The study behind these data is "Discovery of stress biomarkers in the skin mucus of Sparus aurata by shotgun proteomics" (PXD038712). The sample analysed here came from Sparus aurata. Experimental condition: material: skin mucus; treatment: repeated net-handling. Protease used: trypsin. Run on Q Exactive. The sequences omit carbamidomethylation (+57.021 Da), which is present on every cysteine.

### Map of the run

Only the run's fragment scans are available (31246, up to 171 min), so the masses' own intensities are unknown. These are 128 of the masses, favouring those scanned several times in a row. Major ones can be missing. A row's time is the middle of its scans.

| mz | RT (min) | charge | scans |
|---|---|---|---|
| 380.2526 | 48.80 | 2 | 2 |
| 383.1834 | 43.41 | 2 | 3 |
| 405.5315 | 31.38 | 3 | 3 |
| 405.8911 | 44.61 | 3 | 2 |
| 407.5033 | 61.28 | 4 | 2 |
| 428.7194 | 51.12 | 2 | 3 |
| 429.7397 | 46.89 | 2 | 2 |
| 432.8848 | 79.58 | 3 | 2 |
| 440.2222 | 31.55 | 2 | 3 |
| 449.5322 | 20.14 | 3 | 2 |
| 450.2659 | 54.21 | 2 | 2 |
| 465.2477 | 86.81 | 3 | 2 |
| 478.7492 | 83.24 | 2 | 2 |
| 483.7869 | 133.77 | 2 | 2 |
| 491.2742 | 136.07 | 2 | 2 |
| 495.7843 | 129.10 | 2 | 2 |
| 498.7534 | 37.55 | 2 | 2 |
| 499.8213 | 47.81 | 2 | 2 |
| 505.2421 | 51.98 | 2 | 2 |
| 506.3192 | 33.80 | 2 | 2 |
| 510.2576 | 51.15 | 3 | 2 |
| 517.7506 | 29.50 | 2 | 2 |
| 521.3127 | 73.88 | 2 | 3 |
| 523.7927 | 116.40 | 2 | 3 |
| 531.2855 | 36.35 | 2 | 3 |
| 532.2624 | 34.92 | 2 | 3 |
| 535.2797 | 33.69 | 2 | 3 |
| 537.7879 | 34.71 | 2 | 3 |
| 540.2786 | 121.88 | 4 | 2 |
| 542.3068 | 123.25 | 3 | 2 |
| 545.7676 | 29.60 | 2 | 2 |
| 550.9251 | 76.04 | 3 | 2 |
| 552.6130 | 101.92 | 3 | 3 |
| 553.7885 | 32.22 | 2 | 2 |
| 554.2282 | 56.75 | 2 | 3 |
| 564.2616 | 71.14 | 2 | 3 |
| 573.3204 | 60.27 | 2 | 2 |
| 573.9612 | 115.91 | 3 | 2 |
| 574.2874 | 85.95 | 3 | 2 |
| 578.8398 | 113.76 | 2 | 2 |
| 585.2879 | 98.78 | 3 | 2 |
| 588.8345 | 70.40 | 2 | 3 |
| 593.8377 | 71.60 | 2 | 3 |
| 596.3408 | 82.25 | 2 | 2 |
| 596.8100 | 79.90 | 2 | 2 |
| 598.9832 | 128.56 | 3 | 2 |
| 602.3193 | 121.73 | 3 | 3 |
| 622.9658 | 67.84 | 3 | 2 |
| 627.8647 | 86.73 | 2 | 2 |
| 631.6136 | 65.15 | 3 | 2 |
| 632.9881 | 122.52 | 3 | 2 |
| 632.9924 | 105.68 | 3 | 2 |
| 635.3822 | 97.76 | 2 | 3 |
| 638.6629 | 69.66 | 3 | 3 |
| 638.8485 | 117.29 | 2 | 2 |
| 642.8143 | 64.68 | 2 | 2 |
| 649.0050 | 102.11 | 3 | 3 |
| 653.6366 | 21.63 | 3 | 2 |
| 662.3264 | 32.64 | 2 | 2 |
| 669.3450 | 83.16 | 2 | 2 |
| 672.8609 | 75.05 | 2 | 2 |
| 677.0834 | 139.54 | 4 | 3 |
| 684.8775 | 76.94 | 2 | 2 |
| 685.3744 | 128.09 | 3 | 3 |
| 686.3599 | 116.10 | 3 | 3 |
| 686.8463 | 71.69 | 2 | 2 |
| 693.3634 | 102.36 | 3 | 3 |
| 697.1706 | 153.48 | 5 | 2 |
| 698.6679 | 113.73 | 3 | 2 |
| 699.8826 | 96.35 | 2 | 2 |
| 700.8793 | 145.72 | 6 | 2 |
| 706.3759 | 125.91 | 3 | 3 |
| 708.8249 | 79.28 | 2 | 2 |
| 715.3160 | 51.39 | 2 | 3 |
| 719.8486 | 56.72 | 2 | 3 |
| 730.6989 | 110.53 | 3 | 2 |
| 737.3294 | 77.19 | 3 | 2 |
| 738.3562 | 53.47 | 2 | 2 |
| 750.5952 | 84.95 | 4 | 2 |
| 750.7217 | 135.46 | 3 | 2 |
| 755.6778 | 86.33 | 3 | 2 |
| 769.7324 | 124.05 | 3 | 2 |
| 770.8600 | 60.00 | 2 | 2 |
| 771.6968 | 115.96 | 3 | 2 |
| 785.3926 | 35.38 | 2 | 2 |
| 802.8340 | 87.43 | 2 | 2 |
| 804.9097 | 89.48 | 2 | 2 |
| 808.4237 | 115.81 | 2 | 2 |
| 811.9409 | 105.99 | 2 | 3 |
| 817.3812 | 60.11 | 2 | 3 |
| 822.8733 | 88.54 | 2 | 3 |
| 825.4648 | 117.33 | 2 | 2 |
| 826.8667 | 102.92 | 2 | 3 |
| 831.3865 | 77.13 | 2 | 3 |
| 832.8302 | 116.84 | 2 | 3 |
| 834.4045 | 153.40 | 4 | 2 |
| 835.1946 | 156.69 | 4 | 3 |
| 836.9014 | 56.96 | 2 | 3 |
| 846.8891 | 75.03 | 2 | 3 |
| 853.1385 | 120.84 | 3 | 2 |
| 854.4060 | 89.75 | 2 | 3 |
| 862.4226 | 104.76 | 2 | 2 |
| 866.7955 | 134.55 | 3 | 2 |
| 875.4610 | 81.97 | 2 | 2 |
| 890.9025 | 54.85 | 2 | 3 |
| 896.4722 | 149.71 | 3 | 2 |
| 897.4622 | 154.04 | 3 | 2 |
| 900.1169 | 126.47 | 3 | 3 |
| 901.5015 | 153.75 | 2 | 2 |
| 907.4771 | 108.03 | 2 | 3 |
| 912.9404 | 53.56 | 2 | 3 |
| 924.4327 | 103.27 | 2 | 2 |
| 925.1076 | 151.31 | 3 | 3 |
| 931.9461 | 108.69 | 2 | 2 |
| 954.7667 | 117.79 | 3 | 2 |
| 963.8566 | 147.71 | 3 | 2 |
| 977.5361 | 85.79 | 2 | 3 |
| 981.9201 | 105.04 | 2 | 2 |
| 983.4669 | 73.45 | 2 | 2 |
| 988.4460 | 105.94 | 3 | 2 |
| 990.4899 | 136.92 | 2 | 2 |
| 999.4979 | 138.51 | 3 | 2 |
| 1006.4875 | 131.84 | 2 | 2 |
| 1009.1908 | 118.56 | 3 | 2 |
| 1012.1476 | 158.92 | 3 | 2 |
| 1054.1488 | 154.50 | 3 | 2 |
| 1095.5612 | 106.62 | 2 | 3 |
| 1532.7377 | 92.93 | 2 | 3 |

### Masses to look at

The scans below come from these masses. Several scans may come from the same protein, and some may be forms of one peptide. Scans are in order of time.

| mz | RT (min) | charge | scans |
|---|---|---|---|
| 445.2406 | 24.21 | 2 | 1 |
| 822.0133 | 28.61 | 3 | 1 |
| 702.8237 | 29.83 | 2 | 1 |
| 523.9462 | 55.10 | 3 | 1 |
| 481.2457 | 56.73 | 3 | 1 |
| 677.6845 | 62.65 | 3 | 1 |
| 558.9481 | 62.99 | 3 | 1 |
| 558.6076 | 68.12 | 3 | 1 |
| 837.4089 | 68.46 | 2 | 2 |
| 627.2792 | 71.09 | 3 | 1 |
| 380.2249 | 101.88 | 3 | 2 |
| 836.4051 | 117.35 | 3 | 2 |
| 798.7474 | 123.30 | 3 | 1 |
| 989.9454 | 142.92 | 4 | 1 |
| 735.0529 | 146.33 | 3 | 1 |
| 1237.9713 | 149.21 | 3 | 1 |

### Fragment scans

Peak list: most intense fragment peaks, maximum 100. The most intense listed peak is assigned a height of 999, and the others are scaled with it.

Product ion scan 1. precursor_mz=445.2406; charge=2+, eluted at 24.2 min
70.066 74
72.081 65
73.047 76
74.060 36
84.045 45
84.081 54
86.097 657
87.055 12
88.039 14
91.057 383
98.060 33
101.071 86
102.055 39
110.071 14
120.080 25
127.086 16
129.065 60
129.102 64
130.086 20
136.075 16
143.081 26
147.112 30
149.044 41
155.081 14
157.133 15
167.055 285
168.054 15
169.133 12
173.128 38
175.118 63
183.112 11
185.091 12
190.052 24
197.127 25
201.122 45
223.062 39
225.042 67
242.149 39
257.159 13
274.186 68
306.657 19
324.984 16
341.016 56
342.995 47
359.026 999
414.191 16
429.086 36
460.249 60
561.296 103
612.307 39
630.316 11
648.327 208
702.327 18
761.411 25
Peptide candidates:
1. GALSTGEVR | 0.99
Ion assignments: [(86.097, "imm L/I"), (648.327, "y6"), (561.296, "y5"), (101.071, "a2"), (274.186, "y2"), (72.081, "imm V"), (175.118, "y1"), (129.065, "b2"), (460.249, "y4"), (84.045, "imm E-H2O"), (102.055, "imm E"), (242.149, "b3"), (74.060, "imm T"), (761.411, "y7"), (257.159, "y2-NH3"), (630.316, "y6-H2O")]

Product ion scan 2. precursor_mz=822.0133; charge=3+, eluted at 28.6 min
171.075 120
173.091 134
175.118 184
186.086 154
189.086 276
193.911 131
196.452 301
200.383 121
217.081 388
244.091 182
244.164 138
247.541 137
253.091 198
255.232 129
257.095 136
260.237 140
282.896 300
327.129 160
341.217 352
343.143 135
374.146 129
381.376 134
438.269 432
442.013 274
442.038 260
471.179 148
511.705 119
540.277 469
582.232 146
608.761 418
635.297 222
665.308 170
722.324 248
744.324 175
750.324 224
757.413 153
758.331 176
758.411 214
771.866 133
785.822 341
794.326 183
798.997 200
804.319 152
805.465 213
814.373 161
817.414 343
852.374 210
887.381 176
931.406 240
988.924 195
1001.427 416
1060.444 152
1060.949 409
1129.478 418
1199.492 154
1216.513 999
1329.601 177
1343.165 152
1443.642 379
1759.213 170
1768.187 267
Peptide candidates: no confident match

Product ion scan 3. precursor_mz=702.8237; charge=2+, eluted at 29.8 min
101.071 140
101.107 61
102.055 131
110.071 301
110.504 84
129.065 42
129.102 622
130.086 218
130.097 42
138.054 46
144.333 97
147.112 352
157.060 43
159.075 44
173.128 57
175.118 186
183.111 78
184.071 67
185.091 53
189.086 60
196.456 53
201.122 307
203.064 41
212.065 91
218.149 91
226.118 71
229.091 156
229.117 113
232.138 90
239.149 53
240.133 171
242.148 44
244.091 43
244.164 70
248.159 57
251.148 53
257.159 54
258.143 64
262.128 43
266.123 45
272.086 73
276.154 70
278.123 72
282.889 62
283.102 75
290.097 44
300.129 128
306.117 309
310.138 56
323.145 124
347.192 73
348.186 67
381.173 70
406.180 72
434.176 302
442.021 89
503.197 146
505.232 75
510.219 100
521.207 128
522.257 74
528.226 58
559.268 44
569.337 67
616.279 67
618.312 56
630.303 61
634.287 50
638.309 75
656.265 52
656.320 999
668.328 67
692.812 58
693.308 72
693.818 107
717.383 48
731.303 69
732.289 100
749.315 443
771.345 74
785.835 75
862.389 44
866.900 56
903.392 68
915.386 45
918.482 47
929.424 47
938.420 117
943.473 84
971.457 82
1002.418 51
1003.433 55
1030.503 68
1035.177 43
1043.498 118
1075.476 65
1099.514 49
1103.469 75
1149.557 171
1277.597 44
Peptide candidates:
1. [Gln->pyro-Glu]-QGHQSIDPPDAEK | 0.99
Ion assignments: [(656.320, "y6"), (129.102, "y1-H2O"), (749.315, "b7"), (147.112, "y1"), (306.117, "b3"), (434.176, "b4"), (110.071, "imm H"), (130.086, "y1-NH3"), (503.197, "b5-H2O"), (101.071, "imm Q"), (102.055, "imm E"), (521.207, "b5"), (323.145, "GHQ internal"), (693.818, "precursor-H2O^2"), (732.289, "b7-NH3"), (510.219, "PPDAE internal"), (971.457, "y9"), (638.309, "y6-H2O"), (771.345, "y7"), (347.192, "y3"), (278.123, "a3"), (406.180, "a4"), (276.154, "y2"), (381.173, "PPDA internal"), (731.303, "b7-H2O"), (616.279, "b6-H2O"), (258.143, "y2-H2O"), (101.107, "imm K"), (310.138, "DPP internal"), (634.287, "b6"), (1099.514, "y10"), (559.268, "y5")]

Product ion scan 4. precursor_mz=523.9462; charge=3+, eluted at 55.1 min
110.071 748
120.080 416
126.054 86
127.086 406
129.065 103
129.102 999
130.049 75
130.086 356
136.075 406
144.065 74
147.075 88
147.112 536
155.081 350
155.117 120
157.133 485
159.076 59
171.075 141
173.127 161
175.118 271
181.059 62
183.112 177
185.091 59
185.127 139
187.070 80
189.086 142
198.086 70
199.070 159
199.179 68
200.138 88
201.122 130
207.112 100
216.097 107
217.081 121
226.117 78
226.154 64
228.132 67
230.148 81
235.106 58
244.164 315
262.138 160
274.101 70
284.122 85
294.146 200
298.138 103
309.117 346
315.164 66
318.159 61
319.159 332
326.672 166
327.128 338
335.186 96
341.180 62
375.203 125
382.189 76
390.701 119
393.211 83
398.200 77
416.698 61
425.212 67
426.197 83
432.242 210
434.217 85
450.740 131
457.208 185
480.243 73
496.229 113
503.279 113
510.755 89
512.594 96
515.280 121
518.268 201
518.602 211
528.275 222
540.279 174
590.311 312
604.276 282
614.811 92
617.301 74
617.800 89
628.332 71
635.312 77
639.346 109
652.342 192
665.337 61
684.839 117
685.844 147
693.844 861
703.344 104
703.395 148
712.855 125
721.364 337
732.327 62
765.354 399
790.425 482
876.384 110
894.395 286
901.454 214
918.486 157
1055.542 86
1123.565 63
Peptide candidates:
1. KADSLHQSLSALGDK | 0.99
Ion assignments: [(129.102, "y1-H2O"), (110.071, "imm H"), (147.112, "y1"), (790.425, "y8"), (130.086, "y1-NH3"), (721.364, "y14^2"), (319.159, "y3"), (590.311, "y6"), (528.275, "y10^2"), (901.454, "y9-NH3"), (518.602, "precursor-NH3^3 isotope"), (432.242, "y4"), (518.268, "precursor-NH3^3"), (652.342, "b6"), (183.112, "b2-NH3"), (326.672, "b6^2"), (262.138, "y2"), (918.486, "y9"), (703.395, "y7"), (685.844, "y13^2"), (450.740, "y9-H2O^2"), (712.855, "y14-NH3^2"), (515.280, "b5"), (390.701, "b7^2"), (503.279, "y5"), (298.138, "b3-NH3"), (200.138, "b2"), (1055.542, "y10"), (434.217, "b8^2"), (635.312, "b6-NH3"), (382.189, "b7-NH3^2"), (628.332, "y12^2"), (274.101, "ADS internal"), (425.212, "b8-H2O^2"), (315.164, "b3"), (318.159, "b6-NH3^2")]

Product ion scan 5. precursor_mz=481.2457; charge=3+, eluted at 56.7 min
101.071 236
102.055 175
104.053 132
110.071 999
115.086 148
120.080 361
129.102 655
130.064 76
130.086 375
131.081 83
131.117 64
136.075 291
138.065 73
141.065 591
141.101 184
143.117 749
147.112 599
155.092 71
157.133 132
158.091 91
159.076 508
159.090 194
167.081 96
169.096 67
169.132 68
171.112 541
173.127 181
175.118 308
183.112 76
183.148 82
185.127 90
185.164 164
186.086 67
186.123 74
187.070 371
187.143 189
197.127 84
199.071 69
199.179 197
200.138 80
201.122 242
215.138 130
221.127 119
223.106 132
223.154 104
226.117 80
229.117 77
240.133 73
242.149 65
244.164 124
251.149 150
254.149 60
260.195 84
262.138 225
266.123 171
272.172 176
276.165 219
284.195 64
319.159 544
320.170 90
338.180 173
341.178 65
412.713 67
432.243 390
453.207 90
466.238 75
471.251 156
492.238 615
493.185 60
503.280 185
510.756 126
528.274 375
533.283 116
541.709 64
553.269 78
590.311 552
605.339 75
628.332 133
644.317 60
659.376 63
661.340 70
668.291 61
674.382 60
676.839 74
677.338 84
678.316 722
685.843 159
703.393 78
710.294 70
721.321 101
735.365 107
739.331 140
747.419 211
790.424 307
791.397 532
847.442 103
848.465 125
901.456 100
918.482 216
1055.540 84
Against scan 4, this peptide measures about 128.10 Da lighter. The peaks in common include that scan's y6, y7, y8, y9, y10, y10^2, y12^2 and y13^2.
Peptide candidates:
1. ADSLHQSLSALGDK | 0.99
Ion assignments: [(110.071, "imm H"), (129.102, "y1-H2O"), (147.112, "y1"), (590.311, "y6"), (319.159, "y3"), (159.076, "a2"), (432.243, "y4"), (130.086, "y1-NH3"), (528.274, "y10^2"), (187.070, "b2"), (790.424, "y8"), (101.071, "imm Q"), (262.138, "y2"), (918.482, "y9"), (503.280, "y5"), (338.180, "SLH internal"), (685.843, "y13^2"), (739.331, "b7"), (628.332, "y12^2"), (721.321, "b7-H2O"), (901.456, "y9-NH3"), (320.170, "SLH-H2O internal"), (453.207, "DSLH internal"), (677.338, "y13-NH3^2"), (1055.540, "y10"), (703.393, "y7"), (466.238, "SLHQ internal"), (676.839, "y13-H2O^2"), (242.149, "ALG internal")]
Likely also present: AVLWSETR, 2+, precursor 481.26. Ions: b2 171.112, y1 175.118, y2 276.165, b3 284.195, y4 492.238, y5 678.316, y6 791.397

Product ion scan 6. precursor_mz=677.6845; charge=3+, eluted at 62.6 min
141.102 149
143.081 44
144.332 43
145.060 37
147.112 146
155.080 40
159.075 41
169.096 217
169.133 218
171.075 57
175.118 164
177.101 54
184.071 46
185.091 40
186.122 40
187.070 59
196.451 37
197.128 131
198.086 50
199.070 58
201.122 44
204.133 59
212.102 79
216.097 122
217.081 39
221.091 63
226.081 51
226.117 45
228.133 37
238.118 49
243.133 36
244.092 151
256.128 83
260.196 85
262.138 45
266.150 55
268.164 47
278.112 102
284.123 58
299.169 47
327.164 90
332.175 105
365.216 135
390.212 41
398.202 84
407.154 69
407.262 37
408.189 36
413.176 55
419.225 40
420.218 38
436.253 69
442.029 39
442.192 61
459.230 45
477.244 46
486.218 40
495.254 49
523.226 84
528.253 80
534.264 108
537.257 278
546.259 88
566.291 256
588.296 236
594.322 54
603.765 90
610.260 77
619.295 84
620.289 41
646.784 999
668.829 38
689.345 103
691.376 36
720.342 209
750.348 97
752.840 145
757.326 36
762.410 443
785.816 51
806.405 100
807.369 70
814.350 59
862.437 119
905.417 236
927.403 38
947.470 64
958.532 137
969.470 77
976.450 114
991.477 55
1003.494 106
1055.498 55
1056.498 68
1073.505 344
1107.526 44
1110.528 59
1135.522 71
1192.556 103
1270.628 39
Peptide candidates: no peptide assigned
Part of the spectrum fits: YGGSETNLGSWGK, 2+, precursor 678.32. Ions: y1 147.112, y2 204.133, b2 221.091, b3 278.112, y3 390.212, y4 477.244, y5 534.264, y8 862.437, y12 1192.556

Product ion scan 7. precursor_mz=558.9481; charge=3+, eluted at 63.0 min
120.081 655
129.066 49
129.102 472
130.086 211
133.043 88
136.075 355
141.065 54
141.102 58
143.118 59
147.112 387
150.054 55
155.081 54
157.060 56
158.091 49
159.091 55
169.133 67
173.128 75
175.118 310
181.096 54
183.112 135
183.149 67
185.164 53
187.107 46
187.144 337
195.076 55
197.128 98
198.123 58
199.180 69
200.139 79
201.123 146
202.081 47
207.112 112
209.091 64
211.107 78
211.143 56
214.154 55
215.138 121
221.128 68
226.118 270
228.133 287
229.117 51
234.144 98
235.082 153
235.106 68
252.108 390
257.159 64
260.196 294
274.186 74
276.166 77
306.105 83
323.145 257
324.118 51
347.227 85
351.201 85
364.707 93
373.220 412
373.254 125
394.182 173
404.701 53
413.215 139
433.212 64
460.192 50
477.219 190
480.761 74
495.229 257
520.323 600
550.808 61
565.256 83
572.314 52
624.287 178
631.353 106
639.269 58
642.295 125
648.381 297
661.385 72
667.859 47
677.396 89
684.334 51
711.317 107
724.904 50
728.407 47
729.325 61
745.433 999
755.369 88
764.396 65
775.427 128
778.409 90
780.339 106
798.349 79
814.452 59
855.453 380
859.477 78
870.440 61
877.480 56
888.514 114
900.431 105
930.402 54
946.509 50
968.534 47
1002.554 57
Peptide candidates:
1. NHAATFSSNPQFVVR | 0.99
Ion assignments: [(745.433, "y6"), (120.081, "imm F"), (520.323, "y4"), (373.220, "y6^2"), (252.108, "b2"), (175.118, "y1"), (648.381, "y5"), (226.118, "PQ internal"), (323.145, "b3"), (495.229, "b5"), (477.219, "b5-H2O"), (624.287, "b6-H2O"), (394.182, "b4"), (235.082, "b2-NH3"), (642.295, "b6"), (373.254, "y3"), (207.112, "FS-CO internal"), (711.317, "b7-H2O"), (631.353, "y5-NH3"), (364.707, "y6-NH3^2"), (798.349, "b8-H2O"), (859.477, "y7"), (274.186, "y2"), (235.106, "FS internal"), (257.159, "y2-NH3"), (729.325, "b7"), (198.123, "PQ-CO internal"), (930.402, "b9"), (946.509, "y8"), (158.091, "y1-NH3"), (728.407, "y6-NH3"), (202.081, "SN internal")]

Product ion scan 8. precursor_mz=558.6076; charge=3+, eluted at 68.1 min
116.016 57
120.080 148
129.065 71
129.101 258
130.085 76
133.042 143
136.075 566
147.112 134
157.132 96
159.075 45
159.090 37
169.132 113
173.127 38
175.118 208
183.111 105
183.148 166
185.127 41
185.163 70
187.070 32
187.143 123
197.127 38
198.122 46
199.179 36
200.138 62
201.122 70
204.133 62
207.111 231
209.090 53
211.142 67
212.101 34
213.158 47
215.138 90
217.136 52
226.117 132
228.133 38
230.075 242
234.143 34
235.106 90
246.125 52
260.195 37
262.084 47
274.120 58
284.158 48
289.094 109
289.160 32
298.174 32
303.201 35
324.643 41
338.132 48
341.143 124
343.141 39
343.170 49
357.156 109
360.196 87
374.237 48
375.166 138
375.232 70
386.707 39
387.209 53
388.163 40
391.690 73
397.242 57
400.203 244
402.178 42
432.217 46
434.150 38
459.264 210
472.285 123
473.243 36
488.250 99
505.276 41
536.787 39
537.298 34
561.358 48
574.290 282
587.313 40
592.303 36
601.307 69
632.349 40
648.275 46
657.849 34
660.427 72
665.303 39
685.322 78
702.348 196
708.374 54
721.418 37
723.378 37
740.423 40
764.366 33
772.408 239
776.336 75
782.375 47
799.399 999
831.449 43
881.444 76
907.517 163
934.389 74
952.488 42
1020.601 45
Peptide candidates:
1. ITCLCQVPQDVANR | 0.99
Ion assignments: [(799.399, "y7"), (574.290, "y5"), (400.203, "y7^2"), (459.264, "y4"), (175.118, "y1"), (702.348, "y6"), (133.042, "imm C(cam)"), (375.166, "b3"), (341.143, "PQD internal"), (187.143, "a2"), (357.156, "b3-H2O"), (488.250, "b4"), (215.138, "b2"), (360.196, "y3"), (685.322, "y6-NH3"), (881.444, "y8-NH3"), (776.336, "b6"), (391.690, "y7-NH3^2"), (343.170, "y3-NH3"), (782.375, "y7-NH3"), (648.275, "b5"), (402.178, "LCQ internal"), (388.163, "CQV internal"), (434.150, "CLC internal"), (197.127, "b2-H2O"), (289.160, "y2")]

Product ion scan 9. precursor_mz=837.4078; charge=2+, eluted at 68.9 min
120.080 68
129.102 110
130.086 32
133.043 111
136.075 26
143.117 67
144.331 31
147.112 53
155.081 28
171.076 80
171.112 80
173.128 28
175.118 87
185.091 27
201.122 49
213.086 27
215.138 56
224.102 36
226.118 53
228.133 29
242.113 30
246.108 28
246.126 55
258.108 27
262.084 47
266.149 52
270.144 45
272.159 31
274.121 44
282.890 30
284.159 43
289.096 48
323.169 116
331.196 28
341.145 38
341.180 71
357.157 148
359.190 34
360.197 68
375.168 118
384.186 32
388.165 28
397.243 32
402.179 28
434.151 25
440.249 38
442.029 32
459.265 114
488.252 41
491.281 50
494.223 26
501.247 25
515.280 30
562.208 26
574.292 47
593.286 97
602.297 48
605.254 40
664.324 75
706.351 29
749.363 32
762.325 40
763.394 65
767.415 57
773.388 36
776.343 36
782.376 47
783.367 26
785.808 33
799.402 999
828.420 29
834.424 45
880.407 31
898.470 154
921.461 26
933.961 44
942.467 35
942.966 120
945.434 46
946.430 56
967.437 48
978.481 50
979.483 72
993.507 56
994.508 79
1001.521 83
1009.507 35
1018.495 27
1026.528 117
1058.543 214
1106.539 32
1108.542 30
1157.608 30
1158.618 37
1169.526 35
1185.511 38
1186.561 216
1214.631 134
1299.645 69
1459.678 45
The same neutral mass as scan 8, at another charge. The peaks in common include that scan's b3, b4, b6, y1, y3, y4, y5 and y7.
Peptide candidates:
1. ITCLCQVPQDVANR | 0.99
Ion assignments: [(799.402, "y7"), (1186.561, "y10"), (898.470, "y8"), (357.157, "b3-H2O"), (375.168, "b3"), (1026.528, "y9"), (459.265, "y4"), (133.043, "imm C(cam)"), (175.118, "y1"), (1299.645, "y11"), (360.197, "y3"), (215.138, "b2"), (782.376, "y7-NH3"), (574.292, "y5"), (1459.678, "y12"), (488.252, "b4"), (341.145, "PQD internal"), (776.343, "b6"), (1169.526, "y10-NH3"), (1009.507, "y9-NH3"), (402.179, "LCQ internal"), (388.165, "CQV internal"), (562.208, "CLCQ internal"), (501.247, "LCQV internal"), (434.151, "CLC internal")]

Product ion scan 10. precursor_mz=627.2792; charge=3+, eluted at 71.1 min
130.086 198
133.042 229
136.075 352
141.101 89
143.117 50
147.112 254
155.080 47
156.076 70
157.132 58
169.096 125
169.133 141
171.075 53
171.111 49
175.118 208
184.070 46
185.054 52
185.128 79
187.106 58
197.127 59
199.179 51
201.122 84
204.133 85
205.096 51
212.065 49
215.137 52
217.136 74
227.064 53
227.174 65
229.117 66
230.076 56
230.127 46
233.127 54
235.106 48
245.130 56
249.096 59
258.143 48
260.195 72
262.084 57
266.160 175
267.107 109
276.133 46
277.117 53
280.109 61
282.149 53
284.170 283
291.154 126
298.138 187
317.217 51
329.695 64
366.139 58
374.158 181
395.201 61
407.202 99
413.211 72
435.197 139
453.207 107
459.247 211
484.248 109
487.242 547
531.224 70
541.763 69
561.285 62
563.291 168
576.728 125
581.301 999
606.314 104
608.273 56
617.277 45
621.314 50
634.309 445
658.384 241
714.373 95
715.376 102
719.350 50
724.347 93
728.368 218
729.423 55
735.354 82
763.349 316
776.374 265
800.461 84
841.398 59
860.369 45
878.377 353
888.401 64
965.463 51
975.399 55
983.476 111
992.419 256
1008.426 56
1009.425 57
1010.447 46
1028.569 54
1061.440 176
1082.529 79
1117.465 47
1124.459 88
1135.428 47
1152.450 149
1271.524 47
Peptide candidates:
1. RGCLFEDNCFPAEHK | 0.99
Ion assignments: [(581.301, "y5"), (487.242, "b4"), (634.309, "b5"), (878.377, "b7"), (763.349, "b6"), (284.170, "y2"), (992.419, "b8"), (147.112, "y1"), (133.042, "imm C(cam)"), (728.368, "y6"), (459.247, "a4"), (130.086, "y1-NH3"), (298.138, "PAE internal"), (374.158, "b3"), (266.160, "y2-H2O"), (563.291, "y5-H2O"), (1152.450, "b9"), (435.197, "PAEH internal"), (291.154, "y5^2"), (169.096, "PA internal"), (576.728, "b9^2"), (484.248, "y4"), (267.107, "EH internal"), (606.314, "a5"), (141.101, "PA-CO internal"), (1124.459, "a9"), (735.354, "a6"), (413.211, "y3"), (888.401, "y7"), (395.201, "y3-H2O"), (249.096, "EH-H2O internal"), (230.076, "DN internal"), (975.399, "b8-NH3"), (282.149, "y5-H2O^2"), (277.117, "FE internal"), (1117.465, "y9"), (1135.428, "b9-NH3"), (860.369, "b7-H2O"), (617.277, "b5-NH3")]
Likely also present: FGALTSAGSAGSVGSADVEAK, 3+, precursor 627.98. Ions: b2 205.096, b3 276.133, y5 561.285, y7 719.350, y8 776.374

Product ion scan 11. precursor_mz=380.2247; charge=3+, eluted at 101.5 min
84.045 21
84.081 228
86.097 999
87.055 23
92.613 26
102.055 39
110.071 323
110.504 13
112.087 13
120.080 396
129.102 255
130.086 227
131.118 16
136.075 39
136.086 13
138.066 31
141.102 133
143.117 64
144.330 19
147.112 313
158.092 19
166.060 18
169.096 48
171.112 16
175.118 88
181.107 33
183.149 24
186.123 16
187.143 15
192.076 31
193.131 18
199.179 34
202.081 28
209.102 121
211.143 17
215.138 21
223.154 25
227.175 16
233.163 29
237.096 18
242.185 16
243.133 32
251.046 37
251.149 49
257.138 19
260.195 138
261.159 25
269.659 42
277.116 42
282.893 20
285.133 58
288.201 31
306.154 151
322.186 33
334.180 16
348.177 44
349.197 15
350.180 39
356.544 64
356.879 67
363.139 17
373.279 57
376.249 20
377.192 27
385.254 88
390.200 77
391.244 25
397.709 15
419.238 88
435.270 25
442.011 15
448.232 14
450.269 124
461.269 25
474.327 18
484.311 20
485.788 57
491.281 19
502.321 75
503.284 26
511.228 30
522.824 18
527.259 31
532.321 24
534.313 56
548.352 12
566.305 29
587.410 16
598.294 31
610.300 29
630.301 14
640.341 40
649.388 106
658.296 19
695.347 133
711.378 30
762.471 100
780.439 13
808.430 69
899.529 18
Peptide candidates:
1. APAHLFEIIK | 0.99
Ion assignments: [(86.097, "imm L/I"), (120.080, "imm F"), (110.071, "imm H"), (147.112, "y1"), (129.102, "y1-H2O"), (84.081, "imm K-NH3"), (130.086, "y1-NH3"), (306.154, "PAH internal"), (260.195, "y2"), (141.102, "a2"), (695.347, "PAHLFE internal"), (450.269, "y7^2"), (209.102, "AH internal"), (649.388, "y5"), (762.471, "y6"), (419.238, "PAHL internal"), (390.200, "LFE internal"), (502.321, "y4"), (356.879, "y9^3 isotope"), (356.544, "y9^3"), (485.788, "y8^2"), (373.279, "y3"), (534.313, "y9^2"), (251.149, "HL internal"), (169.096, "b2"), (277.116, "FE internal"), (102.055, "imm E"), (199.179, "II-CO internal"), (181.107, "AH-CO internal"), (322.186, "AHL internal"), (243.133, "EI internal"), (527.259, "HLFE internal"), (233.163, "LF-CO internal"), (566.305, "PAHLF internal"), (377.192, "b4"), (503.284, "LFEI internal"), (261.159, "LF internal"), (223.154, "HL-CO internal"), (215.138, "EI-CO internal"), (84.045, "imm E-H2O"), (484.311, "y4-H2O"), (899.529, "y7"), (227.175, "II internal"), (242.185, "y2-H2O"), (349.197, "a4"), (187.143, "y3^2")]

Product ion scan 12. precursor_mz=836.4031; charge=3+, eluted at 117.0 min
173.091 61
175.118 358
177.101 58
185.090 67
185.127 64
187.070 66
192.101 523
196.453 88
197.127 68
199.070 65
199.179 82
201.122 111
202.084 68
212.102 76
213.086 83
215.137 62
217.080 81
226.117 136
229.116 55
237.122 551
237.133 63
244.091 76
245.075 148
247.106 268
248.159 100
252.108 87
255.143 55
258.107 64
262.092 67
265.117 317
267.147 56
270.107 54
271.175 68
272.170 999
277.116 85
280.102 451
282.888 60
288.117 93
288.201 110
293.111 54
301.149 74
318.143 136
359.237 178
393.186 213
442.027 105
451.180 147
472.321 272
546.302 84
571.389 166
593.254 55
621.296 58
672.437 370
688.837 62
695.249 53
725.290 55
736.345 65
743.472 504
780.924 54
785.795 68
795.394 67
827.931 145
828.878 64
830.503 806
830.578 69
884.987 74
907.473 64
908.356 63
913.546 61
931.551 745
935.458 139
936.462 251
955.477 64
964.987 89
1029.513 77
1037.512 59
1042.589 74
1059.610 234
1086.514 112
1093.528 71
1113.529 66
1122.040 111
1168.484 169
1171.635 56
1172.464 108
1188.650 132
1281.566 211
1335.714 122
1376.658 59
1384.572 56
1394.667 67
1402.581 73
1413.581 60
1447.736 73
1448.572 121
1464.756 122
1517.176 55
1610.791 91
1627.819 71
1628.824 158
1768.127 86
Peptide candidates:
1. YTADEDGKYEFEQTSATVLALR | 0.99
Ion assignments: [(830.503, "y8"), (931.551, "y9"), (237.122, "a2"), (743.472, "y7"), (672.437, "y6"), (175.118, "y1"), (265.117, "b2"), (472.321, "y4"), (247.106, "b2-H2O"), (1059.610, "y10"), (359.237, "y3"), (571.389, "y5"), (245.075, "DE internal"), (451.180, "b4"), (318.143, "b3-H2O"), (1188.650, "y11"), (1464.756, "y13"), (1335.714, "y12"), (1448.572, "b12"), (1086.514, "y19^2"), (1122.040, "y20^2"), (201.122, "TV internal"), (288.201, "y2"), (1172.464, "b10"), (288.117, "TAD internal"), (1610.791, "y14-NH3"), (277.116, "EF internal"), (217.080, "DE-CO internal"), (1042.589, "y10-NH3"), (301.149, "DGK internal"), (1447.736, "y13-NH3"), (1627.819, "y14"), (271.175, "y2-NH3"), (187.070, "AD internal"), (1113.529, "y20-NH3^2"), (258.107, "EQ internal"), (185.127, "LA internal"), (955.477, "y17-H2O^2"), (173.091, "TA internal"), (913.546, "y9-H2O"), (1171.635, "y11-NH3"), (293.111, "YE internal"), (270.107, "TAD-H2O internal"), (695.249, "b6")]

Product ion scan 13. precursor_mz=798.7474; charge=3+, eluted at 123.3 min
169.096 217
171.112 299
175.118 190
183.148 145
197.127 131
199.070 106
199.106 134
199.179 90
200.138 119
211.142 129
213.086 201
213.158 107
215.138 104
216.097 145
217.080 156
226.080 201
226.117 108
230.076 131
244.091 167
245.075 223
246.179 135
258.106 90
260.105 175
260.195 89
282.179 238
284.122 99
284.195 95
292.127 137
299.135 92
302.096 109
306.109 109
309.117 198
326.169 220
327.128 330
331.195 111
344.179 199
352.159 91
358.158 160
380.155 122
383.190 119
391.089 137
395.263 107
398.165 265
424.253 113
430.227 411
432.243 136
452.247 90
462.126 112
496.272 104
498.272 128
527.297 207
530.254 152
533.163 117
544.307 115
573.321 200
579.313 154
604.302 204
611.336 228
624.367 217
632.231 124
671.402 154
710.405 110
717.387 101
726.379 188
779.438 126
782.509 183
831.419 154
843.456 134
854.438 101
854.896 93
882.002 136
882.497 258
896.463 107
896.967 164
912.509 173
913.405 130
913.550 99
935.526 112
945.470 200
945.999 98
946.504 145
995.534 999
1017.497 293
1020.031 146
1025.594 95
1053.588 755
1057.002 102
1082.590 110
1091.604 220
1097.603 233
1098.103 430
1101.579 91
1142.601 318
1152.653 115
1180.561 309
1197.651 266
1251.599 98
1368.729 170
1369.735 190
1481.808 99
Peptide candidates:
1. VCDDAAPALLTDVPLGDLKPGEK | 0.90
Ion assignments: [(1053.588, "y10"), (430.227, "y4"), (882.497, "y17^2 isotope"), (527.297, "y10^2"), (1369.735, "y13 isotope"), (260.105, "b2"), (1368.729, "y13"), (671.402, "y6"), (882.002, "y17^2"), (843.456, "y8"), (913.405, "b9"), (632.231, "b6"), (1152.653, "y11"), (1481.808, "y14")]

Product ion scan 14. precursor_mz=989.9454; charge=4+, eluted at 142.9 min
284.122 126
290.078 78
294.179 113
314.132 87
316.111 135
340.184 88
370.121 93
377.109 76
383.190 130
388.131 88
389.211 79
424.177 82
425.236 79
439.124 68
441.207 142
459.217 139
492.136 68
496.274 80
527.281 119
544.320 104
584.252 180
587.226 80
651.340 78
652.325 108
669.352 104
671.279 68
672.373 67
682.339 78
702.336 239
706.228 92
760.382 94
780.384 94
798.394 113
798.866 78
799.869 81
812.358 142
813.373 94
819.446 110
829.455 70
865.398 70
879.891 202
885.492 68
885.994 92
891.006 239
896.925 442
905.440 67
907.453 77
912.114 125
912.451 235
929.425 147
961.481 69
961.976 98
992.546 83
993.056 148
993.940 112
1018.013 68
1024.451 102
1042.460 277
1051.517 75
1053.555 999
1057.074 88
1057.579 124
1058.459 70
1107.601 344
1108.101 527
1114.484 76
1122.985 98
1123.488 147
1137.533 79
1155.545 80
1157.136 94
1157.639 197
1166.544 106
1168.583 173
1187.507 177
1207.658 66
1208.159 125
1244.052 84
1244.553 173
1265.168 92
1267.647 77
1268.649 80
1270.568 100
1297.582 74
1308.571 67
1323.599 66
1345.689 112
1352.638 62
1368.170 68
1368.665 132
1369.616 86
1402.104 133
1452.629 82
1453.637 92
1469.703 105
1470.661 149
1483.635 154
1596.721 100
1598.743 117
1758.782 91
Peptide candidates:
1. QAATSPLEEDIDAEIEEEEVCESDVDPHFQHLFK | 0.98
Ion assignments: [(1053.555, "y8"), (1042.460, "b10"), (879.891, "y14^2"), (584.252, "PLEED internal"), (1187.507, "y19^2"), (1244.553, "y20^2 isotope"), (1168.583, "y9"), (1470.661, "b14"), (929.425, "y15^2"), (1123.488, "y18^2 isotope"), (441.207, "b5-H2O"), (459.217, "b5"), (316.111, "DAE internal"), (527.281, "y8^2"), (1598.743, "y13"), (798.394, "b8"), (294.179, "y2"), (993.940, "y16^2"), (819.446, "y6"), (652.325, "b7-NH3"), (1469.703, "y12"), (669.352, "b7"), (544.320, "y4"), (1024.451, "b10-H2O"), (1270.568, "b12"), (1122.985, "y18^2"), (780.384, "b8-H2O"), (760.382, "PHFQHL internal"), (370.121, "EEE-H2O internal"), (1453.637, "b14-H2O isotope"), (1758.782, "y14"), (340.184, "PLE internal"), (388.131, "EEE internal"), (1244.052, "y20^2"), (1452.629, "b14-H2O"), (799.869, "y13^2"), (1268.649, "y10 isotope"), (1155.545, "b11"), (1137.533, "b11-H2O"), (651.340, "b7-H2O"), (1267.647, "y10"), (377.109, "CES internal"), (1114.484, "y18-NH3^2"), (1058.459, "y17^2"), (492.136, "CESD internal"), (672.373, "y5"), (1308.571, "y21^2"), (1323.599, "b13-H2O")]

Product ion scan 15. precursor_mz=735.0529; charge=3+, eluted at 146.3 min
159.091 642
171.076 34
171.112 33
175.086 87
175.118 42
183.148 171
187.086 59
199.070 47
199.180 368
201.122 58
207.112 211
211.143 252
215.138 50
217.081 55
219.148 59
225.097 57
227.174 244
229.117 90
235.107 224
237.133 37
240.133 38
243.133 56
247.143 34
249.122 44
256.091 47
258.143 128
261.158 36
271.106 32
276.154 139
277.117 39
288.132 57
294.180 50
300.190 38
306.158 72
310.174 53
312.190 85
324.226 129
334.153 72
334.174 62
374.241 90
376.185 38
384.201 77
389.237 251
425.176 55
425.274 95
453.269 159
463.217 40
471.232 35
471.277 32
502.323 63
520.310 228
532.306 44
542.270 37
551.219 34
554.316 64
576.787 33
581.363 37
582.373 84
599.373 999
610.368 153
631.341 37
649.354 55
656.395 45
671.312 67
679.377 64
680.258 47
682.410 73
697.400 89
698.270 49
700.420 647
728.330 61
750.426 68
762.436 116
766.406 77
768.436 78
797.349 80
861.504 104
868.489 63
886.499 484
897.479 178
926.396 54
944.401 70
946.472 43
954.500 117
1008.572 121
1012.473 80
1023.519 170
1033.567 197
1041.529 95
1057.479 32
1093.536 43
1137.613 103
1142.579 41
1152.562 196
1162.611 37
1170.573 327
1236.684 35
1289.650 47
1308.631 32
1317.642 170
Peptide candidates:
1. LLFVHSAEGSEFWTPLLEK | 0.99
Ion assignments: [(599.373, "y5"), (700.420, "y6"), (159.091, "imm W"), (886.499, "y7"), (199.180, "a2"), (1170.573, "b11"), (211.143, "PL internal"), (389.237, "y3"), (227.174, "b2"), (1033.567, "y8"), (1152.562, "b11-H2O"), (897.479, "b8"), (183.148, "PL-CO internal"), (1317.642, "b12"), (1023.519, "b10-H2O"), (453.269, "PLLE internal"), (610.368, "b5"), (276.154, "y2"), (324.226, "PLL internal"), (258.143, "y2-H2O"), (954.500, "b9"), (1041.529, "b10"), (425.274, "TPLL internal"), (374.241, "b3"), (697.400, "b6"), (312.190, "TPL internal"), (582.373, "a5"), (768.436, "b7"), (384.201, "FVH internal"), (682.410, "y6-H2O"), (306.158, "FW-CO internal"), (334.153, "FW internal"), (750.426, "b7-H2O"), (502.323, "y4"), (868.489, "y7-H2O"), (219.148, "FV-CO internal"), (288.132, "WT internal"), (225.097, "HS internal"), (243.133, "LE internal"), (425.176, "HSAE internal"), (217.081, "SE internal"), (294.180, "TPL-H2O internal"), (215.138, "LE-CO internal"), (199.070, "SE-H2O internal"), (1289.650, "a12"), (249.122, "EF-CO internal"), (1142.579, "a11"), (277.117, "EF internal"), (300.190, "y5^2"), (237.133, "VH internal"), (1162.611, "y9"), (581.363, "y5-H2O"), (261.158, "LF internal"), (471.232, "FVHS internal"), (247.143, "FV internal"), (576.787, "b11-H2O^2")]

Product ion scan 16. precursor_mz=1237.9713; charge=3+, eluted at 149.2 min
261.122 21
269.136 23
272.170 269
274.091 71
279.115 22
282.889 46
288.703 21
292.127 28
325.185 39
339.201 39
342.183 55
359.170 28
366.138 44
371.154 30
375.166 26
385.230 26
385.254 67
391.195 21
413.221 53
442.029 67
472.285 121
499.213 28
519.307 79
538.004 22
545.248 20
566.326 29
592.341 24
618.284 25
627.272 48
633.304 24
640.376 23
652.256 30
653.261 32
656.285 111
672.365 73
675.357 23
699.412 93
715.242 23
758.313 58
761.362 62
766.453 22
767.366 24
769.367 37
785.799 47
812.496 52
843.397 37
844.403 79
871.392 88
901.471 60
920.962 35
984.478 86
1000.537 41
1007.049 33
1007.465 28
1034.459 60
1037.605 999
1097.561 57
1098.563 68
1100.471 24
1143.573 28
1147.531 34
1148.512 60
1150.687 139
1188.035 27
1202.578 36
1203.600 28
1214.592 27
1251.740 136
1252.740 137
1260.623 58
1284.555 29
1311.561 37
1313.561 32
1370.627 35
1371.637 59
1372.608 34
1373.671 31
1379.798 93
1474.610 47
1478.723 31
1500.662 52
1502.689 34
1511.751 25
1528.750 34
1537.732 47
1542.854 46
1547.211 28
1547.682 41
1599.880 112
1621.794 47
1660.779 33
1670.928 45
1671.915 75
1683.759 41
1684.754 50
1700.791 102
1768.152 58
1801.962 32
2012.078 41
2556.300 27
Peptide candidates:
1. ILPGSEQQMLYNYYPLMAGYQTLPQLNISLPR | 0.99
Ion assignments: [(1037.605, "y9"), (272.170, "y2"), (1150.687, "y10"), (1252.740, "y11 isotope"), (1251.740, "y11"), (472.285, "y4"), (1599.880, "y14"), (1700.791, "b14"), (699.412, "y6"), (1379.798, "y12"), (984.478, "b9"), (519.307, "y9^2"), (1098.563, "b10 isotope"), (385.254, "y3"), (1260.623, "b11"), (1097.561, "b10"), (342.183, "PLM internal"), (413.221, "PLMA internal"), (812.496, "y7"), (1684.754, "b14-NH3 isotope"), (627.272, "PGSEQQ internal"), (1537.732, "b13"), (1542.854, "y13"), (1670.928, "y15"), (2012.078, "y18"), (1683.759, "b14-NH3"), (339.201, "LPQ internal"), (1801.962, "y16"), (371.154, "PGSE internal"), (566.326, "PQLNI internal"), (292.127, "YQ internal"), (499.213, "PGSEQ internal"), (633.304, "PLMAGY internal"), (261.122, "YP internal"), (391.195, "LYN internal")]

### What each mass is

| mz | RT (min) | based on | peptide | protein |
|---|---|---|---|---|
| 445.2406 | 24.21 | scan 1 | GALSTGEVR | AARS |
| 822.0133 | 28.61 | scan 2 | no label | - |
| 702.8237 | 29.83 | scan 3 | [Gln->pyro-Glu]-QGHQSIDPPDAEK | TRAPPC11 |
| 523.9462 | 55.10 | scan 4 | KADSLHQSLSALGDK | AARS |
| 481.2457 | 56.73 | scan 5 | ADSLHQSLSALGDK | AARS |
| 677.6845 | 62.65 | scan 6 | no label | - |
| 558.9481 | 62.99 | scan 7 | NHAATFSSNPQFVVR | calpain-2 (A0A671YQ70) |
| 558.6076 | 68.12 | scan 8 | ITCLCQVPQDVANR | AARS |
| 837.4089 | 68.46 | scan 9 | ITCLCQVPQDVANR | AARS |
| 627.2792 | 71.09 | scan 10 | RGCLFEDNCFPAEHK | calpain-2 (A0A671YQ70) |
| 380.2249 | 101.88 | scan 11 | APAHLFEIIK | calpain-2 (A0A671YQ70) |
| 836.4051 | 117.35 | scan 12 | YTADEDGKYEFEQTSATVLALR | AARS |
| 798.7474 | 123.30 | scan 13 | VCDDAAPALLTDVPLGDLKPGEK | TRAPPC11 |
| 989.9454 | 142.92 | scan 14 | QAATSPLEEDIDAEIEEEEVCESDVDPHFQHLFK | calpain-2 (A0A671YQ70) |
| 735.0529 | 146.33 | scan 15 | LLFVHSAEGSEFWTPLLEK | calpain-2 (A0A671YQ70) |
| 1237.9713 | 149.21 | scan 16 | ILPGSEQQMLYNYYPLMAGYQTLPQLNISLPR | TRAPPC11 |

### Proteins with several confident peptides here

- Scans 1, 4, 5, 8, 9 and 12: 5 peptides of Alanine--tRNA ligase (AARS, A0A671VHR4). These scans cover residues 497-518, 650-658, 774-788 and 907-920 of its 974 residues.
- Scans 3, 13 and 16: 3 peptides of Trafficking protein particle complex subunit 11 (TRAPPC11, A0A671V6Y8). These scans cover residues 397-409, 803-825 and 1057-1088 of its 1122 residues.
- Scans 7, 10, 11, 14 and 15: 5 peptides of calpain-2 (LOC115597148, A0A671YQ70). These scans cover residues 42-56, 165-183, 220-229, 376-390 and 503-536 of its 705 residues.